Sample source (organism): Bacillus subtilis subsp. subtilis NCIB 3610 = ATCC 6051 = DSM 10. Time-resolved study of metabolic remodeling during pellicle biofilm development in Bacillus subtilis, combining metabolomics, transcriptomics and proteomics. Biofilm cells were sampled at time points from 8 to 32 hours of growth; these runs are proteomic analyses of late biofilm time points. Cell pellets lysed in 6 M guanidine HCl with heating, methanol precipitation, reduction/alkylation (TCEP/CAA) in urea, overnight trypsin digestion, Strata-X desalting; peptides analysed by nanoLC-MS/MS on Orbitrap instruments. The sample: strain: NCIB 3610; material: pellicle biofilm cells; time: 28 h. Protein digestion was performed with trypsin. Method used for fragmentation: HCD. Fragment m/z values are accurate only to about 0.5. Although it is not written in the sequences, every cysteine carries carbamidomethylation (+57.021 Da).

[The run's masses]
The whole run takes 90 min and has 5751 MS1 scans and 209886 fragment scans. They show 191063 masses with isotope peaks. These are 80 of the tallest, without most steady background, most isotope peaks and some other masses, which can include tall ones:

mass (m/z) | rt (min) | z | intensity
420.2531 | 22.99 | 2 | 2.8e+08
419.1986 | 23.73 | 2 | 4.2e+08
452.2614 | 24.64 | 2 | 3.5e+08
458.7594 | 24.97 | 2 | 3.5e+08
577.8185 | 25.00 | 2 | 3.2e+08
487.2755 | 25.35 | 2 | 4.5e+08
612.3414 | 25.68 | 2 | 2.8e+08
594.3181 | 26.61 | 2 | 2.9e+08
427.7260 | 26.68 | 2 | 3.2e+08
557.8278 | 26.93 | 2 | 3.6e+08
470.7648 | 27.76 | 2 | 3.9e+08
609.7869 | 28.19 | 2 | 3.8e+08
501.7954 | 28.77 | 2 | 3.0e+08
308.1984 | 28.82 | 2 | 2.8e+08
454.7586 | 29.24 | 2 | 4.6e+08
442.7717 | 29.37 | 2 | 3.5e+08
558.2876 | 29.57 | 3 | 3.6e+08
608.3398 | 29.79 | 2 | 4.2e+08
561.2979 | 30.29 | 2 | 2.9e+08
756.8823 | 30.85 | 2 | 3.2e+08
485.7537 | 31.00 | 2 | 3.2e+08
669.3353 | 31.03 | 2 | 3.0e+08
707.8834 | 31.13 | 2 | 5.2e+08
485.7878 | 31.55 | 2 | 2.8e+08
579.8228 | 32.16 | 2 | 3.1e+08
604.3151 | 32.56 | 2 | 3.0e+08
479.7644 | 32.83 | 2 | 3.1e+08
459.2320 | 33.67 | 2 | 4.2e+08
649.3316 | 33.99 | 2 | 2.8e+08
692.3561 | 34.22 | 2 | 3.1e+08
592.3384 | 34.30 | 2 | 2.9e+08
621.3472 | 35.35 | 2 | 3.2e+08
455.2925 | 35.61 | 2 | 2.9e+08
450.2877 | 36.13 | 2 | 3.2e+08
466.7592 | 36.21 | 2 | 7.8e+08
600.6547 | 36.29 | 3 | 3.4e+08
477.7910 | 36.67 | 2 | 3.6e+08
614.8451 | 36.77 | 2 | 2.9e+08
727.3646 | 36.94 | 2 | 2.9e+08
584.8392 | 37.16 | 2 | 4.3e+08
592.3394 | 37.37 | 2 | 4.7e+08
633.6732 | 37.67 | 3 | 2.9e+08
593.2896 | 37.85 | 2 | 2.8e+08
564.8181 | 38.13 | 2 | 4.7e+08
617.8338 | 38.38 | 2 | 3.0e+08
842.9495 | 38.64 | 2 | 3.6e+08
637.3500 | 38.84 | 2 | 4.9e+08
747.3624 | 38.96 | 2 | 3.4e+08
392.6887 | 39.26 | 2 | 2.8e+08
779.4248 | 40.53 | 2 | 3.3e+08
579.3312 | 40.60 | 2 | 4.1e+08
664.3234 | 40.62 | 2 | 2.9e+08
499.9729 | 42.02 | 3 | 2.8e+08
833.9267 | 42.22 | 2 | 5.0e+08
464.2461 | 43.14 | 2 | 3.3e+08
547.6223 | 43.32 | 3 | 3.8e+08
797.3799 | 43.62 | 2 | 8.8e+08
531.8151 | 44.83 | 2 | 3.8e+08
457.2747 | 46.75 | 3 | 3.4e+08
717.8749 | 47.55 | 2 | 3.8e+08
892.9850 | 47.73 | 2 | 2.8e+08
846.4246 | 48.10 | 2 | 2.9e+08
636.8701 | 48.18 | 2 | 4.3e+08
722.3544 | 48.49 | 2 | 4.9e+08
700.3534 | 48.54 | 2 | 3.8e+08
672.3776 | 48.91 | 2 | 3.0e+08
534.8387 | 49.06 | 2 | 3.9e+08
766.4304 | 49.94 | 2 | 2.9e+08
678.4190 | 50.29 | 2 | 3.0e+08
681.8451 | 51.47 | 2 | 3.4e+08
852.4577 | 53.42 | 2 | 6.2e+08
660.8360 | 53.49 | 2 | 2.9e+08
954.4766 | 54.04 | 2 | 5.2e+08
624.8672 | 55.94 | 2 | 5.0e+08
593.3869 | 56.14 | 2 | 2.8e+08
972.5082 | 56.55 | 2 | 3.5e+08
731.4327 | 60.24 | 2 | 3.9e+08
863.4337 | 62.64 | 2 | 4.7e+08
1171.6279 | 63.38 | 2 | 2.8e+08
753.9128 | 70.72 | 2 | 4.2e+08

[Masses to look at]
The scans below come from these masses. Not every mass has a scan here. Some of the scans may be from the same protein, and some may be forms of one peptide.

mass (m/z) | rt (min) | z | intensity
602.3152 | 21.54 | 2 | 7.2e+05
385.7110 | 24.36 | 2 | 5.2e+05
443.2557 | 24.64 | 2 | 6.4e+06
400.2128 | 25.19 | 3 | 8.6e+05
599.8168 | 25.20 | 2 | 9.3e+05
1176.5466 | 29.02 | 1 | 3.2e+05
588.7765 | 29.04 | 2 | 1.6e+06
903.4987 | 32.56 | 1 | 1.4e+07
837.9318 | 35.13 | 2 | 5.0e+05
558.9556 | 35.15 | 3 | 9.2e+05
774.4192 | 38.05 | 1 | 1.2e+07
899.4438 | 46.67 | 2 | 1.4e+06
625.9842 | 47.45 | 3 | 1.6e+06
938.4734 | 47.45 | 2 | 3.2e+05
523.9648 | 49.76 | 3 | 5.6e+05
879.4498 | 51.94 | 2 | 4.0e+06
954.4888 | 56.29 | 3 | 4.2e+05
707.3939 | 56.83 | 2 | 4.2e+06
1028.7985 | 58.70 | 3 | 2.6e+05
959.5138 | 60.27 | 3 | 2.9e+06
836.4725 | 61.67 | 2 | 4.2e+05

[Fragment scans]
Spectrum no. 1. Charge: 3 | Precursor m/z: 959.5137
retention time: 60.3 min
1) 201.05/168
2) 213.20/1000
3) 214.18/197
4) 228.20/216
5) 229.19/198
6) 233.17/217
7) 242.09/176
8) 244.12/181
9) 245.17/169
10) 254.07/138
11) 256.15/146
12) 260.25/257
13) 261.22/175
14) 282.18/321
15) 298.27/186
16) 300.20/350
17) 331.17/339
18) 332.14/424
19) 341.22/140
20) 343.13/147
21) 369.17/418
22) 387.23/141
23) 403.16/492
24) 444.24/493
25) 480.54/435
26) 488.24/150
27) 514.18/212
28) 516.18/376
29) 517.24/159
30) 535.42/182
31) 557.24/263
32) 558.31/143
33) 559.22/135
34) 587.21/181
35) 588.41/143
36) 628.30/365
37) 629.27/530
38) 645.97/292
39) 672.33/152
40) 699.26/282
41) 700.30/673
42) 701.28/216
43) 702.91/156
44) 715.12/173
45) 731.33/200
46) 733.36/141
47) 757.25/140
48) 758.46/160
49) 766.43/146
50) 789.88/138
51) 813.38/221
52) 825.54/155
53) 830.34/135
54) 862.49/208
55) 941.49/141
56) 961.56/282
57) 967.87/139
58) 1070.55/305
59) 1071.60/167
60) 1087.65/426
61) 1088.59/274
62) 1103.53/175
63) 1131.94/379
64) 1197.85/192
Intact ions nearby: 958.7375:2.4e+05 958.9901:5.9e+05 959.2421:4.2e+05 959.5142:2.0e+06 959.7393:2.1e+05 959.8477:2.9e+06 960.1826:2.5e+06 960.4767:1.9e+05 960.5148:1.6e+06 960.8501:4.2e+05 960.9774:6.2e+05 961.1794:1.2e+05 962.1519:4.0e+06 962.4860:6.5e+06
Possible sequences:
#1 IVSSPMGGSFGGKDELNIQPYAALLALK (99%)
Protein: Probable xanthine dehydrogenase subunit D (pucD, O32144)
Interpreted peaks:
ion	m/z
b2	213.20
y4	444.24
y9++	480.54
y10	1087.65
b4-H2O	369.17
y22++	1131.94
y6	628.30
b3	300.20
y3	331.17
b3-H2O	282.18
y7	699.26
y10 isotope	1088.59
y5	557.24
y2	260.25
y8	862.49
y2-H2O	242.09
y21++	1103.53
b7	672.33
b4	387.23
y9-H2O	941.49

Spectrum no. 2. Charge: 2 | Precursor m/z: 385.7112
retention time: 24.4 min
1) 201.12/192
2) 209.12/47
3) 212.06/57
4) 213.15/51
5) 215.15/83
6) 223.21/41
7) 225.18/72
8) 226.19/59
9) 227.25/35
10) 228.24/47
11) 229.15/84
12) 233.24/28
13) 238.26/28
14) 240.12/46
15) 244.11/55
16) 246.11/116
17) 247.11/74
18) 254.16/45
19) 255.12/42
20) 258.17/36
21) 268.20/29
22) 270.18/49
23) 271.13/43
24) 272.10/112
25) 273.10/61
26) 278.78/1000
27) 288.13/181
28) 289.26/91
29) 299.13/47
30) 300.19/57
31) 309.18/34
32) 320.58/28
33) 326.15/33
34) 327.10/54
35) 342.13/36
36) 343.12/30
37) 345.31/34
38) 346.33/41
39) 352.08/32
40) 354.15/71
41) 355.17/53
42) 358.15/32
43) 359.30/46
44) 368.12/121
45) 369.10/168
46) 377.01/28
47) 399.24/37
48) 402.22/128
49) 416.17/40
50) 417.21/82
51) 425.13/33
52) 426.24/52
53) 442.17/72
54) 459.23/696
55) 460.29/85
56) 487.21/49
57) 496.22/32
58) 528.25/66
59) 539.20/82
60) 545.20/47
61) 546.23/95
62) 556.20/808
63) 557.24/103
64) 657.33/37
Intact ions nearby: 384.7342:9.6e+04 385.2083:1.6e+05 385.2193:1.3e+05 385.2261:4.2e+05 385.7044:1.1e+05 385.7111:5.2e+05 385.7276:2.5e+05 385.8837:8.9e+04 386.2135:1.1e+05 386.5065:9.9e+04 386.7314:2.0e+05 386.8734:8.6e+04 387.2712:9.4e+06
Possible sequences:
#1 DVPGLNR (98%)
Protein: Probable xanthine dehydrogenase subunit D (pucD, O32144)
Interpreted peaks:
ion	m/z
y5++	278.78
y5	556.20
y4	459.23
b4	369.10
y3	402.22
y2-NH3	272.10
y5 isotope	557.24
y4 isotope	460.29
b2	215.15
y5-NH3	539.20

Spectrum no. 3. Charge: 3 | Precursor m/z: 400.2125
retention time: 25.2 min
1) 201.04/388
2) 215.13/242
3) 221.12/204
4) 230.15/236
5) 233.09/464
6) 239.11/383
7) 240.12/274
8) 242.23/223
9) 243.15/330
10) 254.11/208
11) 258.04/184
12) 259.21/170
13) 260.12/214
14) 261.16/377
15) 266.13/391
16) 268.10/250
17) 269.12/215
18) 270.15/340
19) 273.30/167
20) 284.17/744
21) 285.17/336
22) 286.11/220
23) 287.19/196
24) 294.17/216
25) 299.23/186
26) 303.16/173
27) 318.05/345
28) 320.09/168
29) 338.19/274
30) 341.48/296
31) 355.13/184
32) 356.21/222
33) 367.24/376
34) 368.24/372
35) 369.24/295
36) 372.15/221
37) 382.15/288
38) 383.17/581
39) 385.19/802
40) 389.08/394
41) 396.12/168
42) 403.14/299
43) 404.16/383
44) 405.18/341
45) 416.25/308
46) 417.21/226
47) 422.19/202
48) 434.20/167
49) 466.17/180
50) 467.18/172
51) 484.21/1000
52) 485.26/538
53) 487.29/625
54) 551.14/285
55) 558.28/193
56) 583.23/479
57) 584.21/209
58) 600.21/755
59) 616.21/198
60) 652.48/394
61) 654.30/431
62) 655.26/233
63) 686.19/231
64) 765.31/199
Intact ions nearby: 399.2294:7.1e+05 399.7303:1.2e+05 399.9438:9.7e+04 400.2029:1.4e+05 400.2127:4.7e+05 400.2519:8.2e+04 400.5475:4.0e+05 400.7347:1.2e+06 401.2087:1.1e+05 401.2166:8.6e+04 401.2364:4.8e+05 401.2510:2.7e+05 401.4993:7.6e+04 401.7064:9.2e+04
Possible sequences:
#1 MEGVQAVVTHK (99%)
Protein: Probable xanthine dehydrogenase subunit D (pucD, O32144)
Interpreted peaks:
ion	m/z
y4	484.21
y3	385.19
y2	284.17
y5	583.23
a2	233.09
y6	654.30
y2-H2O	266.13
b3	318.05
y6 isotope	655.26
y5 isotope	584.21
b6	616.21
b5++	273.30

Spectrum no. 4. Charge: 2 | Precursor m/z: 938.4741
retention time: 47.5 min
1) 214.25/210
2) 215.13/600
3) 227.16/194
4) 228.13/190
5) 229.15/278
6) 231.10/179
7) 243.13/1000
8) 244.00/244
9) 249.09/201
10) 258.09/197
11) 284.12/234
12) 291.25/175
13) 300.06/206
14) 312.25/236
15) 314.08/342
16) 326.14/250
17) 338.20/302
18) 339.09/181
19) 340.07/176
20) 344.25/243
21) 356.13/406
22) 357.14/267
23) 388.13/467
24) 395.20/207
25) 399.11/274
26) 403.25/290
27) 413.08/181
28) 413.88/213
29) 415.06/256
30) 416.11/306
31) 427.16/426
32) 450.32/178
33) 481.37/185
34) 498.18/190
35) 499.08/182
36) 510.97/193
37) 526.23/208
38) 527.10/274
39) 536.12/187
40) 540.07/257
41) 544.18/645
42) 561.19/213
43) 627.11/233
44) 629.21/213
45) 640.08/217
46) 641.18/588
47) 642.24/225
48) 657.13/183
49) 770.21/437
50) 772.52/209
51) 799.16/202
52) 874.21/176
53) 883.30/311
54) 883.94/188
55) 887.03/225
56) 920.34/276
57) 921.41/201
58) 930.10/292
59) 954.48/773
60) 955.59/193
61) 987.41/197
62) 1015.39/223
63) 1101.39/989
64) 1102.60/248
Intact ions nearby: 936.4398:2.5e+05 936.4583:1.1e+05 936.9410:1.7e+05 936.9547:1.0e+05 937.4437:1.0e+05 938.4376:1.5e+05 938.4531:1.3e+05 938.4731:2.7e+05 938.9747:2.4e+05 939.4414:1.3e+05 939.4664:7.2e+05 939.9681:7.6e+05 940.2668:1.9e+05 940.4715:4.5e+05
Possible sequences:
#1 GFGGNQITFALETHLDR (99%)
Protein: Probable xanthine dehydrogenase subunit D (pucD, O32144)
Interpreted peaks:
ion	m/z
y9	1101.39
y8	954.48
y5	641.18
y6	770.21
y7	883.30
b5-NH3	416.11
y4	540.07
b5-H2O	415.06
y5 isotope	642.24
b6	561.19
y8 isotope	955.59
b7-NH3	657.13

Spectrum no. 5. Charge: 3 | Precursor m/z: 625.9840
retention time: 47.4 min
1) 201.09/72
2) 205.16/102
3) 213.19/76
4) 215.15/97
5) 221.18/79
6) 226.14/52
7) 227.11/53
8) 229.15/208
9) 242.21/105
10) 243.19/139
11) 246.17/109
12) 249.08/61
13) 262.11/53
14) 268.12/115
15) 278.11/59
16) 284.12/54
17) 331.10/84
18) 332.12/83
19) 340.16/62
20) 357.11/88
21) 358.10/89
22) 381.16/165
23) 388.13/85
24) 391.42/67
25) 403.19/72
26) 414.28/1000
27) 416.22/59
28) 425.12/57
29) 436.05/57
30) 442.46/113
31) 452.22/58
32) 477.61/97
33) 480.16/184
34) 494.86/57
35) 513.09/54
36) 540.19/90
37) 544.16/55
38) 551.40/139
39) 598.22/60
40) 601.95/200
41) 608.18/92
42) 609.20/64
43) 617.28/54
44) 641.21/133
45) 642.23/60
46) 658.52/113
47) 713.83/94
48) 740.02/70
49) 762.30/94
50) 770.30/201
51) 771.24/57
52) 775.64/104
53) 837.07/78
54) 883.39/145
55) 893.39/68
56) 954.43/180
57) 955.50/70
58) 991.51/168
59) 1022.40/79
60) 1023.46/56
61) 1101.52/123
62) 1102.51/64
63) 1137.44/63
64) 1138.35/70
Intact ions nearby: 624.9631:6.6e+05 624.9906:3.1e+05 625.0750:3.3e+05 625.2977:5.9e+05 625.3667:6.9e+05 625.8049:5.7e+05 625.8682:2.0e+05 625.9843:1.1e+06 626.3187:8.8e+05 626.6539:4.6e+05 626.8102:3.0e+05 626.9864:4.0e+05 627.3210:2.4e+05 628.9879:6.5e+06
Same neutral mass as scan 4, in a different charge state and at about the same time. Recurring here: that scan's y4, y5, y6, y7, y8 and y9.
Possible sequences:
#1 GFGGNQITFALETHLDR (99%)
Protein: Probable xanthine dehydrogenase subunit D (pucD, O32144)
Interpreted peaks:
ion	m/z
y6	770.30
y10++	601.95
y8	954.43
y7	883.39
y9++	551.40
y5	641.21
y9	1101.52
y11++	658.52
y7++	442.46
b2	205.16
y8++	477.61
y12-NH3++ or y12-H2O++	713.83
y4	540.19
b8++	388.13
y3	403.19
y8 isotope	955.50
y9 isotope	1102.51
y5 isotope	642.23
y6 isotope	771.24
b6-NH3	544.16
b3	262.11

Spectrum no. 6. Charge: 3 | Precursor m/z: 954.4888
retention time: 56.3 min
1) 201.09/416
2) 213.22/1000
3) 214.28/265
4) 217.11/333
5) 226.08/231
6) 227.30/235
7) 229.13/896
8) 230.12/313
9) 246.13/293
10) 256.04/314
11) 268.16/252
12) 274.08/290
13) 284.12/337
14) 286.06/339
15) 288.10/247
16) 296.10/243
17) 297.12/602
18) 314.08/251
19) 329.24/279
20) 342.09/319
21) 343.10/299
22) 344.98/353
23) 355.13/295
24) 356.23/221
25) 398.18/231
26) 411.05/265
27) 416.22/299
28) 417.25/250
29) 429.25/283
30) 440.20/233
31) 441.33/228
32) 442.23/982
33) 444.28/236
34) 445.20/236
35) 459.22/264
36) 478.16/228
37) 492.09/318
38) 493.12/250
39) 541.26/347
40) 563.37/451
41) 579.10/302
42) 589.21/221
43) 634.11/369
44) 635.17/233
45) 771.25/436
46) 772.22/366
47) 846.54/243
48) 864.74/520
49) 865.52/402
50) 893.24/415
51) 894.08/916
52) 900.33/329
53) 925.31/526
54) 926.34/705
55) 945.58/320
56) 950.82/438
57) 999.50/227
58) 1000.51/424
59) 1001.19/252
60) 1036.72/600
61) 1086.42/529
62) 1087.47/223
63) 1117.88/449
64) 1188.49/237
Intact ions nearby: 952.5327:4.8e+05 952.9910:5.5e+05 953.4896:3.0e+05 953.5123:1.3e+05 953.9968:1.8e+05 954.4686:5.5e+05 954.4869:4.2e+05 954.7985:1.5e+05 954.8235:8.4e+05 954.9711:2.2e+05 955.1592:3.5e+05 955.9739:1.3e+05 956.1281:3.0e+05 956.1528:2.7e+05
Possible sequences:
#1 IVADTGAYATLGPAVLDFSVEHAAGPYR (90%)
Protein: Probable xanthine dehydrogenase subunit D (pucD, O32144)
Interpreted peaks:
ion	m/z
b2	213.22
y10	1086.42
y16++	864.74
y5	563.37
y21++	1117.88
y7	771.25
y19++	1000.51
y17++	893.24
y6	634.11
b3	284.12
y8	900.33
y4	492.09
a3	256.04
y9	999.50
y10 isotope	1087.47

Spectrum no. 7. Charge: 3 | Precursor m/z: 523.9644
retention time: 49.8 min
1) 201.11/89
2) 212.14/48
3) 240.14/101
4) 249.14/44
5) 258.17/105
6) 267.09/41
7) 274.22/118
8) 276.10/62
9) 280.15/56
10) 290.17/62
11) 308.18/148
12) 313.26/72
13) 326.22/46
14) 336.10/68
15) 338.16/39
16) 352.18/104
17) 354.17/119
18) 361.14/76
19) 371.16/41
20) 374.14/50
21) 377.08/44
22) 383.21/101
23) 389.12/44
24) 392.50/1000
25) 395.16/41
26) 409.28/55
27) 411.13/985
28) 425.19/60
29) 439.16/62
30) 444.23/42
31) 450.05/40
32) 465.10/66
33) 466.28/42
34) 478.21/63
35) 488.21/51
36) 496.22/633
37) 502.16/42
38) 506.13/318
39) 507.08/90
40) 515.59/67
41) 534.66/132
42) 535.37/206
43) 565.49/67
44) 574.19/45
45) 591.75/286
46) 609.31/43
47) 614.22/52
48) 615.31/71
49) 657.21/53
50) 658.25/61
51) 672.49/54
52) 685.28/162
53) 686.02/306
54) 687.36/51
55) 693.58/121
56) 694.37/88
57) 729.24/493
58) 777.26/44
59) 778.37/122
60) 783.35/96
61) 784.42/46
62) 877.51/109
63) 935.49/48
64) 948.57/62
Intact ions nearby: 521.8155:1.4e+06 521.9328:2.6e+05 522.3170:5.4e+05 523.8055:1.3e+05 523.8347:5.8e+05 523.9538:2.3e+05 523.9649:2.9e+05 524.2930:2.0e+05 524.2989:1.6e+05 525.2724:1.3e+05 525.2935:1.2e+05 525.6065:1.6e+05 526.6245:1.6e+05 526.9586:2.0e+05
Possible sequences:
#1 LSGMLGIDPLELRR (99%)
Protein: Probable xanthine dehydrogenase subunit D (pucD, O32144)
Interpreted peaks:
ion	m/z
y6++	392.50
y13++	729.24
y8++	506.13
y10++	591.75
y12++	685.28
y9++	534.66
b3	258.17
b3-H2O	240.14
y6	783.35
b2	201.11
b7	672.49
y6 isotope	784.42
b4	389.12
b5	502.16
y3	444.23
b4-H2O	371.16

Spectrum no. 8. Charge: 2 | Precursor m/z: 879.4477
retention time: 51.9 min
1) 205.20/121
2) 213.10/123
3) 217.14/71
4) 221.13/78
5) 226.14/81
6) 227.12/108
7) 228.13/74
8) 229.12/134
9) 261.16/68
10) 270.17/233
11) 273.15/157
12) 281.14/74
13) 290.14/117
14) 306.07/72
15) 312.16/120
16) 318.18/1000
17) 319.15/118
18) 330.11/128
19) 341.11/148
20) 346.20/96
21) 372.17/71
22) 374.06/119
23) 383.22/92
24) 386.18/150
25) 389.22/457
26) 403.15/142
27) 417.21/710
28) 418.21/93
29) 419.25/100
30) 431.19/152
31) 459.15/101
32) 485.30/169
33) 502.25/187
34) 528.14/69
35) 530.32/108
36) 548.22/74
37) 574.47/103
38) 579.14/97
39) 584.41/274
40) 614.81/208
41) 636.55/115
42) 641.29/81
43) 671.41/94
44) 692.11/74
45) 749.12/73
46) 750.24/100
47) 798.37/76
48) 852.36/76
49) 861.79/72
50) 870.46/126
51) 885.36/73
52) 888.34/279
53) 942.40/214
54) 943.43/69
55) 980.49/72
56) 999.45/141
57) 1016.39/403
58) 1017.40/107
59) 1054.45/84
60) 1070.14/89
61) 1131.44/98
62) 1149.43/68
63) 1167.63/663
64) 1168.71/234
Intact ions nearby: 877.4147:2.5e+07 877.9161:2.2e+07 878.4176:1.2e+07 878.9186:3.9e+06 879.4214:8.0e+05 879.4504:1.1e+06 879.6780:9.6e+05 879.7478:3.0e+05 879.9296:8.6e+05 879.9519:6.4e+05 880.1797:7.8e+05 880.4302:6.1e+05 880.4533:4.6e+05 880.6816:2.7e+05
Possible sequences:
#1 FGIVIPDQPVLCEDR (99%)
Protein: Probable xanthine dehydrogenase subunit D (pucD, O32144)
Interpreted peaks:
ion	m/z
b3	318.18
b4	417.21
a4	389.22
y8	1016.39
y7	888.34
y10++	614.81
a5	502.25
y2-NH3	273.15
y8-NH3	999.45
b2	205.20
y2 or a3	290.14
b5	530.32
y8 isotope	1017.40
y3	419.25
y9	1131.44
y4	579.14
y11++	671.41
b4 isotope	418.21
b8-H2O	852.36

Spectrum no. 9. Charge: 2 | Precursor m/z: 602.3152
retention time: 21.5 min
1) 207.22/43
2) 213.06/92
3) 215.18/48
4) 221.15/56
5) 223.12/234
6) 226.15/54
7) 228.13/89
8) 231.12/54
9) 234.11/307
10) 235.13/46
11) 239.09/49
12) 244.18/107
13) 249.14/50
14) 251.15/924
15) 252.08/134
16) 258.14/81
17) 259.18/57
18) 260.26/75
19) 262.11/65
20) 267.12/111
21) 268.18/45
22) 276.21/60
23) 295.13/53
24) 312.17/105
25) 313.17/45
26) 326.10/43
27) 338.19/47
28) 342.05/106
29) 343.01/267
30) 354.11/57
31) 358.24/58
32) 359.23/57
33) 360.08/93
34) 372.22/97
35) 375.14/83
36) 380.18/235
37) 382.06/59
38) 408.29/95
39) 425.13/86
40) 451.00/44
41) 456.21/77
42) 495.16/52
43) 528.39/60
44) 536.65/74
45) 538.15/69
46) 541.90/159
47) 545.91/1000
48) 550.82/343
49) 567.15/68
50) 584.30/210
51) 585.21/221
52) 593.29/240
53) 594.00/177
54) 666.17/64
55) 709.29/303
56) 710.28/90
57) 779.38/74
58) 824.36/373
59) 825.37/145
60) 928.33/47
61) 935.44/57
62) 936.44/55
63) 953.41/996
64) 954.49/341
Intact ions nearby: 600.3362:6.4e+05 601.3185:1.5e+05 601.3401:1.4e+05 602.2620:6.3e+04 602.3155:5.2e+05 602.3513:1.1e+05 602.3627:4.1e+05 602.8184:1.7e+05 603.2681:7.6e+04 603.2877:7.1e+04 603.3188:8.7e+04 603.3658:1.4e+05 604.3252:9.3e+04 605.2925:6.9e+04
Possible sequences:
#1 LHEDGNILHR (99%)
Protein: Probable xanthine dehydrogenase subunit D (pucD, O32144)
Interpreted peaks:
ion	m/z
y9++	545.91
y8	953.41
b2	251.15
y7	824.36
y8 isotope	954.49
y6	709.29
p-H2O++	593.29
b3	380.18
a2	223.12
y7 isotope	825.37
y2	312.17
y3-NH3	408.29
y6 isotope	710.28
y3	425.13
b7	779.38
b6	666.17
y8-H2O	935.44
y2-NH3	295.13
b4	495.16

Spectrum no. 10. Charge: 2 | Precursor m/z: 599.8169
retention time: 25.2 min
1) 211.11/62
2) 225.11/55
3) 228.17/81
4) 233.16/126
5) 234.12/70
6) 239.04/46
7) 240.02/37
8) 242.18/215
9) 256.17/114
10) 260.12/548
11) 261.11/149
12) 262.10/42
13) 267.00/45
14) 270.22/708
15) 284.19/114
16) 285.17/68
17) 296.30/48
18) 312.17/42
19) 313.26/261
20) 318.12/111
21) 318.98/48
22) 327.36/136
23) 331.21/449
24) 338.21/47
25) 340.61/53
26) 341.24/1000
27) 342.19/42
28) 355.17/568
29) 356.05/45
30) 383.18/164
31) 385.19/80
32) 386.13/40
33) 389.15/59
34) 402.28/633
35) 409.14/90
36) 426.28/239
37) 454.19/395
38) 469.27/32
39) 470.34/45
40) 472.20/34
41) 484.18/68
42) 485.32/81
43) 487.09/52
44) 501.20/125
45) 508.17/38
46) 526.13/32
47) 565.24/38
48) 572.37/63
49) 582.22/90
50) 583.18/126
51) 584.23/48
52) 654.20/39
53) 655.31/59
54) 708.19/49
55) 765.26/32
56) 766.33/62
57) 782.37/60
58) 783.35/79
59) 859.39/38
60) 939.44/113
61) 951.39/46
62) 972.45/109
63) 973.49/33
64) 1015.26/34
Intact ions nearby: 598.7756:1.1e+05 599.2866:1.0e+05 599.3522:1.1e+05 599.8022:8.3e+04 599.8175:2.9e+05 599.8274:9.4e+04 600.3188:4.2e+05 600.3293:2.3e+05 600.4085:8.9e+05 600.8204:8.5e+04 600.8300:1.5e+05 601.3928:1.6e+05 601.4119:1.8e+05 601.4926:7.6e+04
The same neutral mass as scan 3, at another charge and at about the same time. Recurring here: that scan's b3, y2, y3, y4 and y5.
Possible sequences:
#1 MEGVQAVVTHK (90%)
Protein: Probable xanthine dehydrogenase subunit D (pucD, O32144)
Interpreted peaks:
ion	m/z
a2	233.16
y5	583.18
y2	284.19
b3	318.12
y3	385.19
y4	484.18
y7	782.37
a4	389.15
y5 isotope	584.23

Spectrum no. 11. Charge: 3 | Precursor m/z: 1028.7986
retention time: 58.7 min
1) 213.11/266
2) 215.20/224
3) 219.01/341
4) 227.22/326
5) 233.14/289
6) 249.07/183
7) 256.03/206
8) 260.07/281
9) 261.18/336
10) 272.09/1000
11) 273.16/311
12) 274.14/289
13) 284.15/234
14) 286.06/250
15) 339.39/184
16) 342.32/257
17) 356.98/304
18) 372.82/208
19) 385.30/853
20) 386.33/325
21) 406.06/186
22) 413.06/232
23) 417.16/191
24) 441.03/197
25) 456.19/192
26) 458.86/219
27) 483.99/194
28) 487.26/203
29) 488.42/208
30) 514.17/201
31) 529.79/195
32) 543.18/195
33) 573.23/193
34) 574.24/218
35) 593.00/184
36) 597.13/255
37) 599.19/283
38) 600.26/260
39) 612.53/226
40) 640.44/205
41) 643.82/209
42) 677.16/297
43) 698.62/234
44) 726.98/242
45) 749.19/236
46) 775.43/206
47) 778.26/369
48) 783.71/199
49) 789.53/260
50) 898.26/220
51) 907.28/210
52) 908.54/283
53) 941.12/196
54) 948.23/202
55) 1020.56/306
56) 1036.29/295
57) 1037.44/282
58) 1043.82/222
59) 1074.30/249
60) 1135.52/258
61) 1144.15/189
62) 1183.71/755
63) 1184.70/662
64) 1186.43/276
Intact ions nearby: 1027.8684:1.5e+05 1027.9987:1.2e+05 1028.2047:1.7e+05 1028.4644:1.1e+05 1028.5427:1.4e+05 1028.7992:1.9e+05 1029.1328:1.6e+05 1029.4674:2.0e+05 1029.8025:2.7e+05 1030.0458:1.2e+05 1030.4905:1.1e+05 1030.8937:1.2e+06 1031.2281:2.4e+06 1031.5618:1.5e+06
Possible sequences:
#1 AFFSNGDVEEGFQASDTVFEETYELPR (90%)
Protein: Probable xanthine dehydrogenase subunit D (pucD, O32144)
Interpreted peaks:
ion	m/z
y2	272.09
y3	385.30
y9	1183.71
y9 isotope	1184.70
y6	778.26
b2	219.01
b4++	227.22
y5	677.16
y8	1036.29
y7	907.28
y4	514.17

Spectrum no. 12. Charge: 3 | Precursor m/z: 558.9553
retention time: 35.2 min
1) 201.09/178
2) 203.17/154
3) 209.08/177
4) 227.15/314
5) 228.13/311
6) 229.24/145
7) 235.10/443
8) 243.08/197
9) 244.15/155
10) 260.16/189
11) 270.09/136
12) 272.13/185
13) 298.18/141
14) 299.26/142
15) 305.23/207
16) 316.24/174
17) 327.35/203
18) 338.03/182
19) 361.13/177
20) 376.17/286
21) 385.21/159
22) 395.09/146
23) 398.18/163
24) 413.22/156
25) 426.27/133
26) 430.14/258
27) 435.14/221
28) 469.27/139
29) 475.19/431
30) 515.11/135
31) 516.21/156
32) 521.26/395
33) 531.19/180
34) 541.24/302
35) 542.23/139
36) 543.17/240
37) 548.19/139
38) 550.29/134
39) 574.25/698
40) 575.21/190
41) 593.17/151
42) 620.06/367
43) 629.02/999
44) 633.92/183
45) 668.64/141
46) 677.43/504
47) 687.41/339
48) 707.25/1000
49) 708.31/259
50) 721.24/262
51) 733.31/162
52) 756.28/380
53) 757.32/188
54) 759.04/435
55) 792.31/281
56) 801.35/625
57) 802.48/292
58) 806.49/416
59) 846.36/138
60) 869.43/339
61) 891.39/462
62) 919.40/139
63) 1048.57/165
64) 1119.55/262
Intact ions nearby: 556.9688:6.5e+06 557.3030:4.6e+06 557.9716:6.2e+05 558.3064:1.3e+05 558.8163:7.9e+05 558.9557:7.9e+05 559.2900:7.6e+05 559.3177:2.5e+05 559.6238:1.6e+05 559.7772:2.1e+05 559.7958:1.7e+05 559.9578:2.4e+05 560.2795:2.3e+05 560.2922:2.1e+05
Possible sequences:
#1 SAYPHAEIVSVCTIK (99%)
Protein: Probable xanthine dehydrogenase subunit D (pucD, O32144)
Interpreted peaks:
ion	m/z
y6	707.25
y11++	629.02
y12++	677.43
y13++	759.04
y7	806.49
y4	521.26
b7	756.28
b8	869.43
y10	1119.55
b8++	435.14
y2-NH3	243.08
y2	260.16
b7 isotope	757.32
y3	361.13
y9	1048.57
y8	919.40
b8-H2O++	426.27

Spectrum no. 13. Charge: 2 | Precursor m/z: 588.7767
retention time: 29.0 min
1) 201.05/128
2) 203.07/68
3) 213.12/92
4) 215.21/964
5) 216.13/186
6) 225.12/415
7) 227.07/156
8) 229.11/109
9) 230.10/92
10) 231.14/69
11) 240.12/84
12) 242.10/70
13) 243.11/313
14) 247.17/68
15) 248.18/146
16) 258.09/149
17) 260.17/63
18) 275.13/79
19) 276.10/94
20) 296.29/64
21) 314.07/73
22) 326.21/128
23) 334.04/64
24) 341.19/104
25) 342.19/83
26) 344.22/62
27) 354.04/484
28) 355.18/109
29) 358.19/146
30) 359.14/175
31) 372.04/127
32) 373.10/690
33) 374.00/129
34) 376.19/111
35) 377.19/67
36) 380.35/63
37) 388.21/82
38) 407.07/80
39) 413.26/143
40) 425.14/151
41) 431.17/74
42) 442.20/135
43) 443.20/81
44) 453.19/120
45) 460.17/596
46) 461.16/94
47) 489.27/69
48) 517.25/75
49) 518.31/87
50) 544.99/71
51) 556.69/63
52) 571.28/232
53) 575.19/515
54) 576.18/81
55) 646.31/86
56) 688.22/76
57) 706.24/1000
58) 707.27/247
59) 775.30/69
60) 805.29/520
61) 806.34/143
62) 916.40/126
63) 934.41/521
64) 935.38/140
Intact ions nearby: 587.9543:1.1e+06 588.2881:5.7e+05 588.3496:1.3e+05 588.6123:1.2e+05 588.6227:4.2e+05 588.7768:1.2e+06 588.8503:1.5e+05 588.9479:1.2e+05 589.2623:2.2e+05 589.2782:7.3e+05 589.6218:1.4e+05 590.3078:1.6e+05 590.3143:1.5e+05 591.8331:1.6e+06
Possible sequences:
#1 ELEVMDSPEK (99%)
Protein: Probable xanthine dehydrogenase subunit D (pucD, O32144)
Interpreted peaks:
ion	m/z
y6	706.24
a2	215.21
y3	373.10
y4	460.17
y8	934.41
y7	805.29
y5	575.19
b3-H2O or y6++	354.04
b2-H2O	225.12
b2	243.11
y6 isotope	707.27
y2-H2O	258.09
y7 isotope	806.34
y8 isotope	935.38
y4-H2O	442.20
y3 isotope	374.00
b3	372.04
b4-H2O	453.19
y2	276.10
y4 isotope	461.16
y5 isotope	576.18
y6-H2O	688.22
a3	344.22

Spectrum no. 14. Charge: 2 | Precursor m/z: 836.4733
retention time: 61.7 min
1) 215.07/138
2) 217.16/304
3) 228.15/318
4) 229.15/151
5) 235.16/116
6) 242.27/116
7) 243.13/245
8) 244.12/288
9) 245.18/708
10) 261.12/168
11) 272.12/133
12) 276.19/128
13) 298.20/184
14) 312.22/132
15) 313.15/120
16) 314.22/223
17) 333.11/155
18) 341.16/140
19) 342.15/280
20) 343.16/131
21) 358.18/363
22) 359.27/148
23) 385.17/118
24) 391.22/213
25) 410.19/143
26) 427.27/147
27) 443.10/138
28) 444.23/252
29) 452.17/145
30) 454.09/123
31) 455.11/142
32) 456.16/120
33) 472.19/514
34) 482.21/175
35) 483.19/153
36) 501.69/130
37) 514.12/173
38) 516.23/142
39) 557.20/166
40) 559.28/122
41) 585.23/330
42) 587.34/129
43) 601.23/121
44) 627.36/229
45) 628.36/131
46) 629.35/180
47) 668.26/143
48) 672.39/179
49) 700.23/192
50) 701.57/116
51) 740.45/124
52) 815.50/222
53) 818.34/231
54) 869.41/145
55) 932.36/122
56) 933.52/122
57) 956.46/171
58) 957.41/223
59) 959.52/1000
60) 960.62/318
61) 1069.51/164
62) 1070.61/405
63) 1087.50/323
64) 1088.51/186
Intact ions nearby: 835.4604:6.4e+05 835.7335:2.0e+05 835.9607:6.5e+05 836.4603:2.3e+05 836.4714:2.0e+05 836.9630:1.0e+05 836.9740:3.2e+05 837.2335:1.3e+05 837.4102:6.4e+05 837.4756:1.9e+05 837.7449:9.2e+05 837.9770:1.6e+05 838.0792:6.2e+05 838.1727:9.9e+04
Relative to scan 1, this peptide measures about 1204.59 Da lighter. Recurring here: that scan's y4, y6 and y10.
Possible sequences:
#1 DELNIQPYAALLALK (99%)
Protein: Probable xanthine dehydrogenase subunit D (pucD, O32144)
Interpreted peaks:
ion	m/z
y9	959.52
b2	245.18
b4	472.19
y10-NH3	1070.61
b3	358.18
b5	585.23
y10	1087.50
y9 isotope	960.62
a2	217.16
y4	444.23
y2-NH3	243.13
y10 isotope	1088.51
b8-NH3	956.46
a5	557.20
y4-NH3	427.27
b4-NH3	455.11
y6	628.36
b4-H2O	454.09

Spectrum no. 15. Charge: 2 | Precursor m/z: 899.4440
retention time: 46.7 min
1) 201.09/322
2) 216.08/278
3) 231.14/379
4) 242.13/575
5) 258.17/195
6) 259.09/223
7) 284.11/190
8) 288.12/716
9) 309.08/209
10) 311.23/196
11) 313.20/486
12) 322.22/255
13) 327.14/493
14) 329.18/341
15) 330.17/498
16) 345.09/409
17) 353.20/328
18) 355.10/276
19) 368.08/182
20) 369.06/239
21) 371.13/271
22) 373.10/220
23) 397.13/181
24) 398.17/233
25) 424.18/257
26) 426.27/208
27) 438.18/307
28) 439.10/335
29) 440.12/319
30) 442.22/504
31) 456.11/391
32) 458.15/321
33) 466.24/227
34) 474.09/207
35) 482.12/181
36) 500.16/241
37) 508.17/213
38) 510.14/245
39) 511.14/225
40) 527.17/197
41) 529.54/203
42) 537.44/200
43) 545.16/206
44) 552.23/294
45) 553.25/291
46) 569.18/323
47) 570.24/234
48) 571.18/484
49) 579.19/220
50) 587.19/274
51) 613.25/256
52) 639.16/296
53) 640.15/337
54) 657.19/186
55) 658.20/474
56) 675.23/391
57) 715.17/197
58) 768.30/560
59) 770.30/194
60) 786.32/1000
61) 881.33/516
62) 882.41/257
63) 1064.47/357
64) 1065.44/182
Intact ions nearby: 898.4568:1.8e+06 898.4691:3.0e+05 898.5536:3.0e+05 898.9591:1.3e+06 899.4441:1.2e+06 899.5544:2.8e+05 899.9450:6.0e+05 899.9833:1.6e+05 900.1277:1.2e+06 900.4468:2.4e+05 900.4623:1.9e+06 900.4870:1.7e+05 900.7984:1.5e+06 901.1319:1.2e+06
Possible sequences:
#1 TEGISVFTNNGVAGEFR (90%)
Protein: Probable xanthine dehydrogenase subunit D (pucD, O32144)
Interpreted peaks:
ion	m/z
b3	288.12
b2	231.14
y10	1064.47
b6	587.19
y2	322.22
a4	373.10
y5	579.19
y4	508.17
y10 isotope	1065.44

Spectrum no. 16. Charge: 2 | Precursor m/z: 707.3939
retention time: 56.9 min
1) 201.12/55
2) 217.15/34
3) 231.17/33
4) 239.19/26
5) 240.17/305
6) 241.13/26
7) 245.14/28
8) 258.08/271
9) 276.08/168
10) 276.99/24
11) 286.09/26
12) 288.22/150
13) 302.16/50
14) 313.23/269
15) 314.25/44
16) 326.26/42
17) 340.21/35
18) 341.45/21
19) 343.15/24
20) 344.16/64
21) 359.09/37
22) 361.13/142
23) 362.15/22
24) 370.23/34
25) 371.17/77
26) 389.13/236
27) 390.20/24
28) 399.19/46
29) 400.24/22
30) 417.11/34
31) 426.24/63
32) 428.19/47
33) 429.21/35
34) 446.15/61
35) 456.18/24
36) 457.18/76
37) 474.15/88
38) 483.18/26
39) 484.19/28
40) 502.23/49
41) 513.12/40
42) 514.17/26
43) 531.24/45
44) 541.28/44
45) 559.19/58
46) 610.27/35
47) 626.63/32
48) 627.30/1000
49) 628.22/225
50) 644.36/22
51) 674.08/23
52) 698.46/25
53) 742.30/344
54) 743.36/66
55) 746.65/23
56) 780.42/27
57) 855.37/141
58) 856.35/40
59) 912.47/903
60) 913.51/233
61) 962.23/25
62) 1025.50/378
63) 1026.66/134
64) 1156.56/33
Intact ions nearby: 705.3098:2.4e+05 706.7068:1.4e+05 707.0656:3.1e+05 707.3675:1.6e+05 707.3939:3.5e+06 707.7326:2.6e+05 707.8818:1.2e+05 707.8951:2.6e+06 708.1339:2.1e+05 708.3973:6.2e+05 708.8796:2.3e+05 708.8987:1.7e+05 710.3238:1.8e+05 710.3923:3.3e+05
Against scan 7, the neutral mass is about 156.10 Da lighter. The peaks in common include scan 7's b2, b3, b4 and b5. Shifted by that mass, divided by the ion's charge: scan 7's y3 to 288.22 (y2 here), y6 to 627.30 (y5 here), y8++ to 428.19 (y7++ here).
Possible sequences:
#1 LSGMLGIDPLELR (99%)
Protein: Probable xanthine dehydrogenase subunit D (pucD, O32144)
Interpreted peaks:
ion	m/z
y5	627.30
y8	912.47
y9	1025.50
y6	742.30
b3-H2O	240.17
b3	258.08
b4	389.13
y8 isotope	913.51
y5 isotope	628.22
y2	288.22
a4	361.13
y7	855.37
y9 isotope	1026.66
a5	474.15
b4-H2O	371.17
y6 isotope	743.36
b6	559.19
b2	201.12
b5	502.23
y7++	428.19
y3-H2O	399.19
a6	531.24
b6-H2O	541.28
y5-NH3	610.27
y3	417.11
y10	1156.56
b5-H2O	484.19
p-H2O++	698.46
b4 isotope	390.20
a7	644.36

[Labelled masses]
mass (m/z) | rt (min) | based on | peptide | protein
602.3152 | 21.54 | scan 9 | LHEDGNILHR | pucD
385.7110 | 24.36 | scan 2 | DVPGLNR | pucD
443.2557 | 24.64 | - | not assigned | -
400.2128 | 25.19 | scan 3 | MEGVQAVVTHK | pucD
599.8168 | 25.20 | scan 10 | MEGVQAVVTHK | pucD
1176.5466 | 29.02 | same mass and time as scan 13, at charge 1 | ELEVMDSPEK | pucD
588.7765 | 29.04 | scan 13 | ELEVMDSPEK | pucD
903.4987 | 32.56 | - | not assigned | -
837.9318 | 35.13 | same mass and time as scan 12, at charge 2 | SAYPHAEIVSVCTIK | pucD
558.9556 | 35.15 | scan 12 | SAYPHAEIVSVCTIK | pucD
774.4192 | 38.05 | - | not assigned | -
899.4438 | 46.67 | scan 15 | TEGISVFTNNGVAGEFR | pucD
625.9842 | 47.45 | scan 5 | GFGGNQITFALETHLDR | pucD
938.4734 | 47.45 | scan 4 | GFGGNQITFALETHLDR | pucD
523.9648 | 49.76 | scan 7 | LSGMLGIDPLELRR | pucD
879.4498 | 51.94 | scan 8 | FGIVIPDQPVLCEDR | pucD
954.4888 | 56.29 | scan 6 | IVADTGAYATLGPAVLDFSVEHAAGPYR | pucD
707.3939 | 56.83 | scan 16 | LSGMLGIDPLELR | pucD
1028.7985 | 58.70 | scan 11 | AFFSNGDVEEGFQASDTVFEETYELPR | pucD
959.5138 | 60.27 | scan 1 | IVSSPMGGSFGGKDELNIQPYAALLALK | pucD
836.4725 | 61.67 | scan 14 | DELNIQPYAALLALK | pucD

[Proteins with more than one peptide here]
- Scans 1, 2, 3, 4, 5, 6, 7, 8, 9, 10, 11, 12, 13, 14, 15 and 16: 14 peptides of Probable xanthine dehydrogenase subunit D (pucD, O32144). These scans cover residues 40-54, 58-90, 122-131, 140-176, 226-253, 298-325 and 331-378 of its 745 residues.